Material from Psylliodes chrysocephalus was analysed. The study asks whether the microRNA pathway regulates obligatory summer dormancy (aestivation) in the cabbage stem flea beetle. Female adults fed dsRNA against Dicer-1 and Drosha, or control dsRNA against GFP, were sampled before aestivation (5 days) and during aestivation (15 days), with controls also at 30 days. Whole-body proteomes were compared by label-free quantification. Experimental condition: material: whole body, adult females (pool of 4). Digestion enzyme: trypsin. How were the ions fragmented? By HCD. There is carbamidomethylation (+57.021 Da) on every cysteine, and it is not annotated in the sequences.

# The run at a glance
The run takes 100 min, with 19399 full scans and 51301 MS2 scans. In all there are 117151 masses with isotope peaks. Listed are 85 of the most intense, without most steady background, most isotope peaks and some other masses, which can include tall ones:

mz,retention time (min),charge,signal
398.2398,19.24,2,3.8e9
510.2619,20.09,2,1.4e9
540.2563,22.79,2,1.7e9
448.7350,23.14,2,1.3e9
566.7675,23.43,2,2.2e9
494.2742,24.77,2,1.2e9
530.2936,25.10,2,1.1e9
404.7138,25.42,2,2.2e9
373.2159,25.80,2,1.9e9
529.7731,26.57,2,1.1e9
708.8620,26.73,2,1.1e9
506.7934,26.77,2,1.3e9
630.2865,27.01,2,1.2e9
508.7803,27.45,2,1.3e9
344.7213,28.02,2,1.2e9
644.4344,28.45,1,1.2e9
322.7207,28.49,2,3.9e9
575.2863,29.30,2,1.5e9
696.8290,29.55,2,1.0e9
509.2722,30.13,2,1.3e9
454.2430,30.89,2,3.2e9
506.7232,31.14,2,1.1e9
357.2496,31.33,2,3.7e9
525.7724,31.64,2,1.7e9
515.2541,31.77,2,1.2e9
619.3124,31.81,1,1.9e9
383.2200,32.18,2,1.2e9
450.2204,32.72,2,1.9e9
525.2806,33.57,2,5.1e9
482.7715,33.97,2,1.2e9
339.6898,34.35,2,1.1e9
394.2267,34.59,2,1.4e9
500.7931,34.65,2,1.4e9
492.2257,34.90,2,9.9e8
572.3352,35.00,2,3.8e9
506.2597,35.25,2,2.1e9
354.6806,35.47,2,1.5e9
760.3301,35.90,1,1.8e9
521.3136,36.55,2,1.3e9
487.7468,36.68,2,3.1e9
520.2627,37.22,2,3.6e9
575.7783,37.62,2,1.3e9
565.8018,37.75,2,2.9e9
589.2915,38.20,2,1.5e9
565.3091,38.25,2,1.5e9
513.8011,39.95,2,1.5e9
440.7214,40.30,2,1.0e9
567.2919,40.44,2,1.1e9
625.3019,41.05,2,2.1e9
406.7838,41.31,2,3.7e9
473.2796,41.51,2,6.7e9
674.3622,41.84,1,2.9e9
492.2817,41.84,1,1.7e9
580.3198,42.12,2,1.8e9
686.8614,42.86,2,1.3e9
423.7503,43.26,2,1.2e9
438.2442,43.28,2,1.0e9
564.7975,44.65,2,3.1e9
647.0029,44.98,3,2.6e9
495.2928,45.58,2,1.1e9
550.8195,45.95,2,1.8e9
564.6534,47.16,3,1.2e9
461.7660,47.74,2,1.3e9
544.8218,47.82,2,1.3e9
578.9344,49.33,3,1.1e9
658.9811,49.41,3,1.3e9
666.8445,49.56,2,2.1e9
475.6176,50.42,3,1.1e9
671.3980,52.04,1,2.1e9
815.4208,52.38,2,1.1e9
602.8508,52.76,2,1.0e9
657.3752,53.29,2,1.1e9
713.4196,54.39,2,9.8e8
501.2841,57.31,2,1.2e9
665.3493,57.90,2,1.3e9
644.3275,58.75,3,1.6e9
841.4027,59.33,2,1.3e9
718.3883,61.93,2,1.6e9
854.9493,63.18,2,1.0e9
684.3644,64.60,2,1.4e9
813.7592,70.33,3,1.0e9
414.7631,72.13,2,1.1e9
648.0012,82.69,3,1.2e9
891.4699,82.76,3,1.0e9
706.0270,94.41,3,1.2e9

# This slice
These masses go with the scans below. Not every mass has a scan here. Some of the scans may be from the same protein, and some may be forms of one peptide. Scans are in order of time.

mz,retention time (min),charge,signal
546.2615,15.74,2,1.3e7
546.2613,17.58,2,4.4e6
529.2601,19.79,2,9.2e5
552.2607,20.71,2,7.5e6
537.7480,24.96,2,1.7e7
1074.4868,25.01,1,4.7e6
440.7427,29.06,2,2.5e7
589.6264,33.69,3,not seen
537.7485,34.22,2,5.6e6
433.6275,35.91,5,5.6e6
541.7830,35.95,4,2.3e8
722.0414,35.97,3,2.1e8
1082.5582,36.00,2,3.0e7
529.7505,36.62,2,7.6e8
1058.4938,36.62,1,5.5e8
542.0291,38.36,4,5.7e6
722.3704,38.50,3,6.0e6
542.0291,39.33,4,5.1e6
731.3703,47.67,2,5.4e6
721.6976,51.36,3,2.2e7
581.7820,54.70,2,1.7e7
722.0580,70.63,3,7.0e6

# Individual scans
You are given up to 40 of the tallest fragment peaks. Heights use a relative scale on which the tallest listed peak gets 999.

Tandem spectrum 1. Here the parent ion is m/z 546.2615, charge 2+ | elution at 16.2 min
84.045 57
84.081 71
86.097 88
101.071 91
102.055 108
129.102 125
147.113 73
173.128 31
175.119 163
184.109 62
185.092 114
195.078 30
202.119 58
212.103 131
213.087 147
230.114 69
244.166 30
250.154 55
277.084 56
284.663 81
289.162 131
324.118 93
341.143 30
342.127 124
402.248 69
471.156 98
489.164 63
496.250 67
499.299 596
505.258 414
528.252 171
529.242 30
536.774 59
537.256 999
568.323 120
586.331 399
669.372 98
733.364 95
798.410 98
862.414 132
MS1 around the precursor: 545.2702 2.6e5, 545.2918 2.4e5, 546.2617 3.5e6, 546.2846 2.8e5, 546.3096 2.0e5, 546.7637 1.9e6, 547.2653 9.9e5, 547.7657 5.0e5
Peak identities:
- 175.119: y1
- 289.162: y2
- 402.248: y3
- 499.299: y4
- 250.154: y4^2
- 586.331: y5
- 733.364: y6
- 862.414: y7
- 230.114: b2
- 568.323: y5-H2O
- 284.663: y5-H2O^2
- 669.372: y6-CH4SO
- 798.410: y7-CH4SO
- 212.103: b2-H2O
- 213.087: b2-NH3
- 341.143: b3-H2O
- 342.127: b3-NH3
- 489.164: b4-NH3
- 101.071: a1
- 202.119: a2
- 537.256: precursor-H2O^2
- 185.092: internal SP
- 277.084: internal EM(ox)
- 84.045: E-H2O immonium
- 86.097: L/I immonium
- 102.055: E immonium
Shortlist:
  QTEM(ox)SPLNR - almost certain

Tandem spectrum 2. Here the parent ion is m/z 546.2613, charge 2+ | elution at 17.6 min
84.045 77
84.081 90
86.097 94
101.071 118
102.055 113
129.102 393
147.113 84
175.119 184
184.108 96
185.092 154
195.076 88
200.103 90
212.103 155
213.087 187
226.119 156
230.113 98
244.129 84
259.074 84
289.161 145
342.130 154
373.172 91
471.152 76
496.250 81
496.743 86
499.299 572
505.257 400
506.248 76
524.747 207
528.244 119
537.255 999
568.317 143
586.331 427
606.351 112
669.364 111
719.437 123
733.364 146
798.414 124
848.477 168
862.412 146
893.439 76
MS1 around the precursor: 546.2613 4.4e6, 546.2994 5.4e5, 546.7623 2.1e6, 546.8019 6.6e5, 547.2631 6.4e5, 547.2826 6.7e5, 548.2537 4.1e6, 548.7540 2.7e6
Same precursor as scan 1. Recurring here: scan 1's b2, y1, y2, y4, y5, y6 and y7.
Peak identities:
- 175.119: y1
- 289.161: y2
- 499.299: y4
- 586.331: y5
- 733.364: y6
- 862.412: y7
- 230.113: b2
- 568.317: y5-H2O
- 669.364: y6-CH4SO
- 798.414: y7-CH4SO
- 212.103: b2-H2O
- 213.087: b2-NH3
- 342.130: b3-NH3
- 101.071: a1
- 537.255: precursor-H2O^2
- 185.092: internal SP
- 84.045: E-H2O immonium
- 86.097: L/I immonium
- 102.055: E immonium
Shortlist:
  QTEM(ox)SPLNR - almost certain

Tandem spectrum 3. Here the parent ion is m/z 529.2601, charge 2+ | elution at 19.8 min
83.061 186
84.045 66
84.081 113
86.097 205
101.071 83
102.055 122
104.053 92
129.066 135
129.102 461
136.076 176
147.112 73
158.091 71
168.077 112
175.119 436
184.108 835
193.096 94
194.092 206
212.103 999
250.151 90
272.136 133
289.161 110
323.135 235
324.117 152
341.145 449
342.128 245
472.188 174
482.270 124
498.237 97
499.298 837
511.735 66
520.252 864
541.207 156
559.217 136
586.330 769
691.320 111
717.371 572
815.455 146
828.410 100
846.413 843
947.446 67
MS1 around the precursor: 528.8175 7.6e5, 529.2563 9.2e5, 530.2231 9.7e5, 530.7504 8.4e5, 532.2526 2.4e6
Compared with scan 2, this peptide measures about 34.00 Da lighter. Shared peaks include that scan's y1, y2, y4 and y5.
Peak identities:
- 175.119: y1
- 289.161: y2
- 499.298: y4
- 250.151: y4^2
- 586.330: y5
- 717.371: y6
- 846.413: y7
- 212.103: b2
- 341.145: b3
- 472.188: b4
- 559.217: b5
- 158.091: y1-NH3
- 272.136: y2-NH3
- 482.270: y4-NH3
- 828.410: y7-H2O
- 194.092: b2-H2O
- 323.135: b3-H2O
- 324.117: b3-NH3
- 541.207: b5-H2O
- 101.071: a1
- 184.108: a2
- 520.252: precursor-H2O^2
- 84.045: E-H2O immonium
- 86.097: L/I immonium
- 102.055: E immonium
- 104.053: M immonium
Shortlist:
  QT(-h2o)EMSPLNR - highly likely

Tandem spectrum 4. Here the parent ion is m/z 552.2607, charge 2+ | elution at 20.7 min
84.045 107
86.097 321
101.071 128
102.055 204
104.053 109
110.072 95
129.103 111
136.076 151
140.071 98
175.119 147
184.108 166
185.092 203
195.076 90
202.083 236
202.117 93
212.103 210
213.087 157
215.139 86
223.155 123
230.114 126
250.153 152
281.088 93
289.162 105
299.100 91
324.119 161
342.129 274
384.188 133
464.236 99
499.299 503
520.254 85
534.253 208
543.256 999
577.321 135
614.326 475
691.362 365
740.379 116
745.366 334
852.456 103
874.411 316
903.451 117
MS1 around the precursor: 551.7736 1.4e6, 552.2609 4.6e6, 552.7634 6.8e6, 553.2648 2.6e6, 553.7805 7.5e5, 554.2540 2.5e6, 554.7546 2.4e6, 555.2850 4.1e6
Compared with scan 1, the neutral mass is about 12.00 Da heavier. Recurring here: that scan's b2, y1, y2, y4 and y4^2. Shifted by that mass: scan 1's y6 to 745.366, y7 to 874.411.
Peak identities:
- 175.119: y1
- 289.162: y2
- 499.299: y4
- 250.153: y4^2
- 614.326: y5
- 745.366: y6
- 874.411: y7
- 230.114: b2
- 212.103: b2-H2O
- 213.087: b2-NH3
- 342.129: b3-NH3
- 101.071: a1
- 202.117: a2
- 543.256: precursor-H2O^2
- 84.045: E-H2O immonium
- 86.097: L/I immonium
- 102.055: E immonium
- 104.053: M immonium
Shortlist:
  QTEMS(fo)PLNR - highly likely

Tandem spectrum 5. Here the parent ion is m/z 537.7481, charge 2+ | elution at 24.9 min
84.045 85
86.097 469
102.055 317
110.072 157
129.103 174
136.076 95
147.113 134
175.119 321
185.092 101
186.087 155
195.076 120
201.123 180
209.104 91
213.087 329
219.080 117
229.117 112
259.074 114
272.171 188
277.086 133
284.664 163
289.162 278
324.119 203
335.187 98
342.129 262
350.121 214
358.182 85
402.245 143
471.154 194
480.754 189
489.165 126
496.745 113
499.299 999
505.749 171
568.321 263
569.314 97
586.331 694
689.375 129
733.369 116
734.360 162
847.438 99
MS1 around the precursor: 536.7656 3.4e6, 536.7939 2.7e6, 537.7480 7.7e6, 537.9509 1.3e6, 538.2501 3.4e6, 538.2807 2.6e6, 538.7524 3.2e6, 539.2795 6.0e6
Relative to scan 2, the neutral mass is about 17.03 Da lighter. The peaks in common include that scan's y1, y2, y4, y5 and y6. Shifted by that mass: scan 2's b2 to 213.087.
Peak identities:
- 175.119: y1
- 289.162: y2
- 402.245: y3
- 499.299: y4
- 586.331: y5
- 733.369: y6
- 213.087: b2
- 342.129: b3
- 489.165: b4
- 568.321: y5-H2O
- 284.664: y5-H2O^2
- 358.182: y6-H2O^2
- 195.076: b2-H2O
- 324.119: b3-H2O
- 471.154: b4-H2O
- 84.045: a1
- 185.092: a2
- 505.749: precursor-CH4SO^2
- 259.074: internal EM(ox)-H2O
- 277.086: internal EM(ox)
- 86.097: L/I immonium
- 102.055: E immonium
Shortlist:
  (pyro)-QTEM(ox)SPLNR - almost certain

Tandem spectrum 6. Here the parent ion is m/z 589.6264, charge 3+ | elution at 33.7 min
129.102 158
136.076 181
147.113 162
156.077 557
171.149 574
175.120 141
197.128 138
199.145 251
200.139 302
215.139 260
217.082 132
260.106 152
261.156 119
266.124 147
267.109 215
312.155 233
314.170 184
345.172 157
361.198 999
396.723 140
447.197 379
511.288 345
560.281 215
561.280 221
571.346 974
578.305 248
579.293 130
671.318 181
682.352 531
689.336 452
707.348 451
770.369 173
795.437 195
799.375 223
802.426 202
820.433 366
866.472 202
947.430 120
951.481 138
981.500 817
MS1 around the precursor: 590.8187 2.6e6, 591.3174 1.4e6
Peak identities:
- 156.077: y1
- 447.197: y3
- 560.281: y4
- 947.430: y7
- 314.170: b3
- 579.293: b5
- 707.348: b6
- 820.433: b7
- 951.481: b8
- 266.124: y2-H2O
- 267.109: y2-NH3
- 671.318: y5-NH3
- 799.375: y6-NH3
- 561.280: b5-H2O
- 689.336: b6-H2O
- 345.172: b6-H2O^2
- 802.426: b7-H2O
- 215.139: a2
- 136.076: Y immonium
Shortlist:
  ELAHQQIMQQIYQH - almost certain

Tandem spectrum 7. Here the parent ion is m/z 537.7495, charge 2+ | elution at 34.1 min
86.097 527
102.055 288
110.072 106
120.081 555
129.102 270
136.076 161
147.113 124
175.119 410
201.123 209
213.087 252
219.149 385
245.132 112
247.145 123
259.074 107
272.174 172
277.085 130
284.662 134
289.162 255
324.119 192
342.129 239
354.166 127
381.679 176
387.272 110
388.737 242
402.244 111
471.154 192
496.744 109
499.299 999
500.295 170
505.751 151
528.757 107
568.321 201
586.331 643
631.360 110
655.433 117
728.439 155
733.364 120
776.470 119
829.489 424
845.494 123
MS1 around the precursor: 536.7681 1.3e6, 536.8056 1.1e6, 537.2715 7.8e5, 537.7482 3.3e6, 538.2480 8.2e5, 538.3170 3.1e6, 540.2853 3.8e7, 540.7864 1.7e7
Same precursor as scan 5, but 9 min later. Recurring here: scan 5's b2, b3, y1, y2, y3, y4, y5 and y6.
Peak identities:
- 175.119: y1
- 289.162: y2
- 402.244: y3
- 499.299: y4
- 586.331: y5
- 733.364: y6
- 213.087: b2
- 342.129: b3
- 568.321: y5-H2O
- 284.662: y5-H2O^2
- 324.119: b3-H2O
- 471.154: b4-H2O
- 505.751: precursor-CH4SO^2
- 259.074: internal EM(ox)-H2O
- 277.085: internal EM(ox)
- 86.097: L/I immonium
- 102.055: E immonium
Shortlist:
  (pyro)-QTEM(ox)SPLNR - almost certain

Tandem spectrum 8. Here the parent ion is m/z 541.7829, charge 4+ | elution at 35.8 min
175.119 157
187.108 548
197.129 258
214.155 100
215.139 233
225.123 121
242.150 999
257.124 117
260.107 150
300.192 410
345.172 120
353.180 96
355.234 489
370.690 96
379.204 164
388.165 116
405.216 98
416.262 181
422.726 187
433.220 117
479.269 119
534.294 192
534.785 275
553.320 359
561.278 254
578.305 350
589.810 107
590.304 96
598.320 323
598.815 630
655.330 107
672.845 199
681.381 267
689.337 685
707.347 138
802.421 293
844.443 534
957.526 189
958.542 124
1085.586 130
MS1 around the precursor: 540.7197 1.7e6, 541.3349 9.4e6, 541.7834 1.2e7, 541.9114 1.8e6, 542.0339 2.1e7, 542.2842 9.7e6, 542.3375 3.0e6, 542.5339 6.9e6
Against scan 6, this peptide measures about 397.25 Da heavier. Shared peaks include scan 6's b6. Moved by the same mass: scan 6's y1 to 553.320 (y4 here), y3 to 844.443 (y6 here), y4 to 957.526 (y7 here).
Peak identities:
- 175.119: y1
- 416.262: y3
- 553.320: y4
- 681.381: y5
- 844.443: y6
- 422.726: y6^2
- 957.526: y7
- 479.269: y7^2
- 1085.586: y8
- 405.216: y9^3
- 672.845: y10^2
- 707.347: b6
- 534.785: y8-NH3^2
- 598.815: y9-NH3^2
- 225.123: b2-H2O
- 433.220: b4-H2O
- 561.278: b5-H2O
- 689.337: b6-H2O
- 345.172: b6-H2O^2
- 802.421: b7-H2O
- 215.139: a2
- 214.155: internal QI-CO
- 242.150: internal QI
- 257.124: internal QQ
- 260.107: internal MQ
- 388.165: internal MQQ
Shortlist:
  ELAHQQIMQQIYQHQLR - almost certain

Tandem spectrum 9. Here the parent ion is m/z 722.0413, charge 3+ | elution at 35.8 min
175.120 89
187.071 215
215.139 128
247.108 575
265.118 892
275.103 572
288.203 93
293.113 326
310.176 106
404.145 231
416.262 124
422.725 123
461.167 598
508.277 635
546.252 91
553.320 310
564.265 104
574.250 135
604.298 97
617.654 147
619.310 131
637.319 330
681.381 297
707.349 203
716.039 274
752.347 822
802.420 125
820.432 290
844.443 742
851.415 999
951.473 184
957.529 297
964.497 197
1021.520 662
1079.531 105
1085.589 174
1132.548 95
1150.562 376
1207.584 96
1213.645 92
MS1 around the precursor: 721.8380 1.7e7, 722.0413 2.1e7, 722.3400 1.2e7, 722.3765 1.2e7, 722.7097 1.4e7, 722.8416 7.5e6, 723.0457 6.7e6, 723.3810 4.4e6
Same neutral mass as scan 8, at another charge and at about the same time. Recurring here: scan 8's y1, y3, y4, y5, y6, y6^2, y7 and y8.
Peak identities:
- 175.120: y1
- 288.203: y2
- 416.262: y3
- 553.320: y4
- 681.381: y5
- 844.443: y6
- 422.725: y6^2
- 957.529: y7
- 1085.589: y8
- 1213.645: y9
- 617.654: y14^3
- 707.349: b6
- 820.432: b7
- 951.473: b8
- 1079.531: b9
- 1207.584: b10
- 604.298: b10^2
- 802.420: b7-H2O
- 215.139: a2
- 716.039: precursor-H2O^3
Shortlist:
  ELAHQQIMQQIYQHQLR - almost certain
Looks chimeric with: EYEGLVDEPTYK [z=2] - b2 293.113, y2 310.176, y4 508.277, y5 637.319, y6 752.347, y7 851.415, y8 964.497, y9 1021.520, y10 1150.562

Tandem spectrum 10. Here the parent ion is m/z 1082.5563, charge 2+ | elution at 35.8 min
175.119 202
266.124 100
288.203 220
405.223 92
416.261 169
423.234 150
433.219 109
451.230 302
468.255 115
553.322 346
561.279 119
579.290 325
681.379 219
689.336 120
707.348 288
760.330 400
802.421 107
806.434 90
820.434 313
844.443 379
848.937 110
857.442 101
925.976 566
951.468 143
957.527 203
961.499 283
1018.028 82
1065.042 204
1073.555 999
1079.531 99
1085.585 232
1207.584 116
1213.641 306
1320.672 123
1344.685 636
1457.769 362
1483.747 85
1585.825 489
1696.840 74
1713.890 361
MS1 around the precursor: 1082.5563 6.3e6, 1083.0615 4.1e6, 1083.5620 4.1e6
Same neutral mass as scan 9, at another charge and at about the same time. Shared peaks include scan 9's y2, y3, y4, y5, y6, y7, y8 and y9.
Peak identities:
- 175.119: y1
- 288.203: y2
- 416.261: y3
- 553.322: y4
- 681.379: y5
- 844.443: y6
- 957.527: y7
- 1085.585: y8
- 1213.641: y9
- 1344.685: y10
- 1457.769: y11
- 1585.825: y12
- 1713.890: y13
- 857.442: y13^2
- 925.976: y14^2
- 961.499: y15^2
- 1018.028: y16^2
- 451.230: b4
- 579.290: b5
- 707.348: b6
- 820.434: b7
- 951.468: b8
- 1079.531: b9
- 1207.584: b10
- 1320.672: b11
- 1483.747: b12
- 848.937: y13-NH3^2
- 433.219: b4-H2O
- 561.279: b5-H2O
- 689.336: b6-H2O
- 802.421: b7-H2O
- 423.234: a4
- 1073.555: precursor-H2O^2
- 266.124: internal HQ
Shortlist:
  ELAHQQIMQQIYQHQLR - almost certain

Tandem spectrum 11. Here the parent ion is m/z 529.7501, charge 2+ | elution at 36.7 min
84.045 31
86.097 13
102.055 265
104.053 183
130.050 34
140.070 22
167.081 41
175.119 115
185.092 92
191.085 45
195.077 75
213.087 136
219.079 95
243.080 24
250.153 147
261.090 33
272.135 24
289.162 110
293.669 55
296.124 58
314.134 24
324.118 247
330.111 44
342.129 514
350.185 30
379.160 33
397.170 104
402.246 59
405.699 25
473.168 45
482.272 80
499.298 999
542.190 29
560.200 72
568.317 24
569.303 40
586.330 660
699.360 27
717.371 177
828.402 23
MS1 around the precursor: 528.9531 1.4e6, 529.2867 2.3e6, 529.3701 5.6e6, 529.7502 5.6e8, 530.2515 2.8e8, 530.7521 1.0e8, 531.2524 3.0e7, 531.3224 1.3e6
Compared with scan 5, the neutral mass is about 16.00 Da lighter. Shared peaks include that scan's b2, b3, y1, y2, y3, y4 and y5. Shifted by that mass: scan 5's b4 to 473.168, y6 to 717.371.
Peak identities:
- 175.119: y1
- 289.162: y2
- 402.246: y3
- 499.298: y4
- 250.153: y4^2
- 586.330: y5
- 293.669: y5^2
- 717.371: y6
- 213.087: b2
- 342.129: b3
- 473.168: b4
- 560.200: b5
- 272.135: y2-NH3
- 482.272: y4-NH3
- 568.317: y5-H2O
- 569.303: y5-NH3
- 699.360: y6-H2O
- 350.185: y6-H2O^2
- 828.402: y7-H2O
- 195.077: b2-H2O
- 324.118: b3-H2O
- 542.190: b5-H2O
- 84.045: a1
- 185.092: a2
- 314.134: a3
- 191.085: internal MS-CO
- 219.079: internal MS
- 243.080: internal EM-H2O
- 261.090: internal EM
- 86.097: L/I immonium
- 102.055: E immonium
- 104.053: M immonium
Shortlist:
  (pyro)-QTEMSPLNR - almost certain

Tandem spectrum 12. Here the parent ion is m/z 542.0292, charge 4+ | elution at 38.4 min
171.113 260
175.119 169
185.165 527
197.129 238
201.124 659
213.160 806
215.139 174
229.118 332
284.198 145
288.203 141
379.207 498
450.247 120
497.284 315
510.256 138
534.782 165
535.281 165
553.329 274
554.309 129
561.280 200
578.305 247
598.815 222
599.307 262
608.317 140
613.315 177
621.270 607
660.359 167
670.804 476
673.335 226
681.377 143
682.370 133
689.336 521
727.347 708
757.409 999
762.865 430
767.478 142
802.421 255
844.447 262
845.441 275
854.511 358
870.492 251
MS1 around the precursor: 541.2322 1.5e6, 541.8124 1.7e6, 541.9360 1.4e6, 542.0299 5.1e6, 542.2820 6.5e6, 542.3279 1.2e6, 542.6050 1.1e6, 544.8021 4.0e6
Peak identities:
- 175.119: y1
- 288.203: y2
- 553.329: y4
- 681.377: y5
- 844.447: y6
- 673.335: y10^2
- 534.782: y8-NH3^2
- 599.307: y9-NH3^2
- 561.280: b5-H2O
- 689.336: b6-H2O
- 802.421: b7-H2O
- 215.139: a2
- 379.207: internal HQL
- 450.247: internal LAHQ
- 535.281: y8-NH3^2+i
Shortlist:
  ELAHQQIMQ(deam)QIYQHQLR - less likely
  ELAHQQIMQQ(deam)IYQHQLR - less likely
  ELAHQQIMQQIYQHQ(deam)LR - less likely
  ELAHQQIMQQIYQ(deam)HQLR - less likely
These differ only in where the modification sits.

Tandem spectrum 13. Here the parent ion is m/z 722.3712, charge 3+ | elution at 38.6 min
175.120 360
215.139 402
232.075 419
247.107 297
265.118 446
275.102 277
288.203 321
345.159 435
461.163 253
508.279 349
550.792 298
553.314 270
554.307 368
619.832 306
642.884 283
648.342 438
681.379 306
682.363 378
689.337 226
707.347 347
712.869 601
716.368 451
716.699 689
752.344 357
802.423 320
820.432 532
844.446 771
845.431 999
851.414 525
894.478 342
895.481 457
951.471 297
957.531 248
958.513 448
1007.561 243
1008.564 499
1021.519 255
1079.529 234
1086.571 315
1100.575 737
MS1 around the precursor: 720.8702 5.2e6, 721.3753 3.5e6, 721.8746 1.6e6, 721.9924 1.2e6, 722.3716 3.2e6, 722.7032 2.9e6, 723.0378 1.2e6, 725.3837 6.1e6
Against scan 8, the neutral mass is about 0.99 Da heavier. Recurring here: scan 8's b6 and y1. Shifted by that mass: that scan's y4 to 554.307, y5 to 682.363, y6 to 845.431, y7 to 958.513, y8 to 1086.571.
Peak identities:
- 175.120: y1
- 288.203: y2
- 554.307: y4
- 682.363: y5
- 845.431: y6
- 958.513: y7
- 1086.571: y8
- 707.347: b6
- 820.432: b7
- 951.471: b8
- 1079.529: b9
- 689.337: b6-H2O
- 802.423: b7-H2O
- 215.139: a2
- 716.368: precursor-H2O^3
- 716.699: precursor-NH3^3
Shortlist:
  ELAHQQIMQQIYQHQ(deam)LR - highly likely
  ELAHQQIMQQIYQ(deam)HQLR - less likely
These differ only in where the modification sits.

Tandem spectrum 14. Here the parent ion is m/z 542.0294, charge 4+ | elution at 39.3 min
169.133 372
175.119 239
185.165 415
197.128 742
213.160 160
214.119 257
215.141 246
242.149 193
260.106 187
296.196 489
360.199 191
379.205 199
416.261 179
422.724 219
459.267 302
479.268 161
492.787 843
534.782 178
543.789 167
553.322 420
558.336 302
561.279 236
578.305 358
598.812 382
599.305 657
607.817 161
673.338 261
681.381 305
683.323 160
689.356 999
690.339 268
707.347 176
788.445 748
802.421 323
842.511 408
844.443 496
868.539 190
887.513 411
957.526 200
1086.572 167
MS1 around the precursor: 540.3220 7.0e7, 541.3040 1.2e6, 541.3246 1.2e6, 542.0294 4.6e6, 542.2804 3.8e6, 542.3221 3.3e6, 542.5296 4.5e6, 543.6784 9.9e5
The same neutral mass as scan 13, in a different charge state. A modification may sit on another residue here, which would move the fragments between the two sites. Recurring here: scan 13's b6, y1 and y8.
Peak identities:
- 175.119: y1
- 416.261: y3
- 553.322: y4
- 681.381: y5
- 844.443: y6
- 422.724: y6^2
- 957.526: y7
- 479.268: y7^2
- 1086.572: y8
- 543.789: y8^2
- 607.817: y9^2
- 673.338: y10^2
- 707.347: b6
- 599.305: y9-NH3^2
- 561.279: b5-H2O
- 802.421: b7-H2O
- 215.141: a2
Shortlist:
  ELAHQQIMQQ(deam)IYQHQLR - almost certain

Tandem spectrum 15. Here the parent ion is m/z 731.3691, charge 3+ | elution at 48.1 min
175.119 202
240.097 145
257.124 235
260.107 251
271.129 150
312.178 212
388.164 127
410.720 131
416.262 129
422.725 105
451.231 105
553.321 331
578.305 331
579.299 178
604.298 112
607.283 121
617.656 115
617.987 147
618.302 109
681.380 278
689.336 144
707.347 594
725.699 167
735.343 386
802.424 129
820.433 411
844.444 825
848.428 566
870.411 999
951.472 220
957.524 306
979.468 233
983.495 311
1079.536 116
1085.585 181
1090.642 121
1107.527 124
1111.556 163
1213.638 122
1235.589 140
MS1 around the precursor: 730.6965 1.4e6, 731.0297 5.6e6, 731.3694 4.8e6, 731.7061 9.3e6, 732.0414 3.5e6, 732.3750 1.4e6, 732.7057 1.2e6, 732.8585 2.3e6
Peak identities:
- 175.119: y1
- 416.262: y3
- 553.321: y4
- 681.380: y5
- 844.444: y6
- 422.725: y6^2
- 957.524: y7
- 1085.585: y8
- 1213.638: y9
- 617.656: y14^3
- 271.129: b2
- 607.283: b5
- 735.343: b6
- 848.428: b7
- 979.468: b8
- 1107.527: b9
- 1235.589: b10
- 618.302: b10^2
- 707.347: a6
- 820.433: a7
- 951.472: a8
- 1079.536: a9
- 725.699: precursor-NH3^3
- 257.124: internal QQ
- 260.107: internal MQ
- 388.164: internal MQQ
- 617.987: y14^3+i
Shortlist:
  (fo)-ELAHQQIMQQIYQHQLR - less likely

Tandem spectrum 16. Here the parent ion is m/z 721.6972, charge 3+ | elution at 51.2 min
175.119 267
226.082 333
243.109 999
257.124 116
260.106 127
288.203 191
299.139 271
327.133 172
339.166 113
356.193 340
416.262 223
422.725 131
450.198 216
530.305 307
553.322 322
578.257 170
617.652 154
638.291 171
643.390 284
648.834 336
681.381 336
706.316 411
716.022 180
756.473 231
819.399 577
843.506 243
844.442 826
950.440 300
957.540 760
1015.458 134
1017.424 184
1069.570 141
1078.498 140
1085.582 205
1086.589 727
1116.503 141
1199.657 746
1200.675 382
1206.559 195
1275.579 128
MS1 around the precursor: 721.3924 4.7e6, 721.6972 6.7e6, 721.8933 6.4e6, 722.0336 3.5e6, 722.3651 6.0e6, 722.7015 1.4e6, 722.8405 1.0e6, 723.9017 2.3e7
Relative to scan 10, the neutral mass is about 1.03 Da lighter. The peaks in common include that scan's y1, y2, y3, y4, y5, y6 and y8. Moved by the same mass: that scan's b5 to 578.257, b6 to 706.316, b7 to 819.399, b8 to 950.440, b9 to 1078.498.
Peak identities:
- 175.119: y1
- 288.203: y2
- 416.262: y3
- 553.322: y4
- 681.381: y5
- 844.442: y6
- 422.725: y6^2
- 1085.582: y8
- 578.257: b5
- 706.316: b6
- 819.399: b7
- 950.440: b8
- 1078.498: b9
- 1206.559: b10
- 716.022: precursor-NH3^3
- 257.124: internal QQ
- 260.106: internal MQ
Shortlist:
  ELAH(ox)Q(-nh3)QIMQQIYQHQLR - more likely than not

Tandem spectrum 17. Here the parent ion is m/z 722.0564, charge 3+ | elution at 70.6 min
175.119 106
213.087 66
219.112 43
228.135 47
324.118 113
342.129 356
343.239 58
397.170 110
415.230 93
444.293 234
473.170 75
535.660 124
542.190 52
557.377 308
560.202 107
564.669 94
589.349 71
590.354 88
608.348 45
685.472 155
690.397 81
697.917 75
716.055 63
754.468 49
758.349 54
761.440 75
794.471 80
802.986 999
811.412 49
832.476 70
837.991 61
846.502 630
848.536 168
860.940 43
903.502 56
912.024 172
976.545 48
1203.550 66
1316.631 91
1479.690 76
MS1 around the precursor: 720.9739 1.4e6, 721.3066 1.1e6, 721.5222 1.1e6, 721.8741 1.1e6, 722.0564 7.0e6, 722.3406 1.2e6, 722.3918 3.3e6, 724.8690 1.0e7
Compared with scan 11, this peptide measures about 1105.66 Da heavier. Recurring here: scan 11's b2, b3, b4, b5 and y1. Moved by the same mass, divided by the ion's charge: scan 11's y4^2 to 802.986 (y13^2 here), y5^2 to 846.502 (y14^2 here).
Peak identities:
- 175.119: y1
- 444.293: y4
- 557.377: y5
- 685.472: y6
- 343.239: y6^2
- 848.536: y7
- 697.917: y11^2
- 802.986: y13^2
- 846.502: y14^2
- 912.024: y15^2
- 608.348: y15^3
- 976.545: y16^2
- 213.087: b2
- 342.129: b3
- 473.170: b4
- 560.202: b5
- 1203.550: b10
- 1316.631: b11
- 1479.690: b12
- 860.940: b14^2
- 794.471: y13-NH3^2
- 837.991: y14-NH3^2
- 903.502: y15-NH3^2
- 324.118: b3-H2O
- 542.190: b5-H2O
- 716.055: precursor-H2O^3
- 228.135: internal LN
Shortlist:
  (pyro)-QTEMSPLNRYLYKLGVLR - almost certain

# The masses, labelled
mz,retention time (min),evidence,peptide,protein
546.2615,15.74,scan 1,QTEM(ox)SPLNR,Uncharacterized protein (A0A9P0CBI3)
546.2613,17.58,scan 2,QTEM(ox)SPLNR,Uncharacterized protein (A0A9P0CBI3)
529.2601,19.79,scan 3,QT(-h2o)EMSPLNR,Uncharacterized protein (A0A9P0CBI3)
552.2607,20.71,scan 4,QTEMS(fo)PLNR,Uncharacterized protein (A0A9P0CBI3)
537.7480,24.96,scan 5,(pyro)-QTEM(ox)SPLNR,Uncharacterized protein (A0A9P0CBI3)
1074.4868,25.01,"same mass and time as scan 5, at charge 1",(pyro)-QTEM(ox)SPLNR,Uncharacterized protein (A0A9P0CBI3)
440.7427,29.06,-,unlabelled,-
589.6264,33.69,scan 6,ELAHQQIMQQIYQH,Uncharacterized protein (A0A9P0CBI3)
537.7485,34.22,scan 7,(pyro)-QTEM(ox)SPLNR,Uncharacterized protein (A0A9P0CBI3)
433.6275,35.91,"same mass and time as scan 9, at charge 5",ELAHQQIMQQIYQHQLR,Uncharacterized protein (A0A9P0CBI3)
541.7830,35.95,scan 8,ELAHQQIMQQIYQHQLR,Uncharacterized protein (A0A9P0CBI3)
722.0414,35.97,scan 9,ELAHQQIMQQIYQHQLR,Uncharacterized protein (A0A9P0CBI3)
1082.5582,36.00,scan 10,ELAHQQIMQQIYQHQLR,Uncharacterized protein (A0A9P0CBI3)
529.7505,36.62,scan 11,(pyro)-QTEMSPLNR,Uncharacterized protein (A0A9P0CBI3)
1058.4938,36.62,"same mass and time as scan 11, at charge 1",(pyro)-QTEMSPLNR,Uncharacterized protein (A0A9P0CBI3)
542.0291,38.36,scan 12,ELAHQQIMQ(deam)QIYQHQLR (site uncertain),Uncharacterized protein (A0A9P0CBI3)
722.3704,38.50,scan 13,ELAHQQIMQQIYQHQ(deam)LR (site uncertain),Uncharacterized protein (A0A9P0CBI3)
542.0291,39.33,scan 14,ELAHQQIMQQ(deam)IYQHQLR,Uncharacterized protein (A0A9P0CBI3)
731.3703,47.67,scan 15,(fo)-ELAHQQIMQQIYQHQLR (only a guess),"Uncharacterized protein (A0A9P0CBI3), if the peptide is right"
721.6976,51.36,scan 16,ELAH(ox)Q(-nh3)QIMQQIYQHQLR (uncertain),"Uncharacterized protein (A0A9P0CBI3), if the peptide is right"
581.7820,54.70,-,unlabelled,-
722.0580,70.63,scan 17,(pyro)-QTEMSPLNRYLYKLGVLR,Uncharacterized protein (A0A9P0CBI3)

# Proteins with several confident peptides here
- Scans 1, 2, 3, 4, 5, 6, 7, 8, 9, 10, 11, 12, 13, 14 and 17: 4 peptides of Uncharacterized protein (PSYICH_LOCUS1702, A0A9P0CBI3). These scans cover residues 263-297 of its 375 residues. Scans 15 and 16 may belong here too.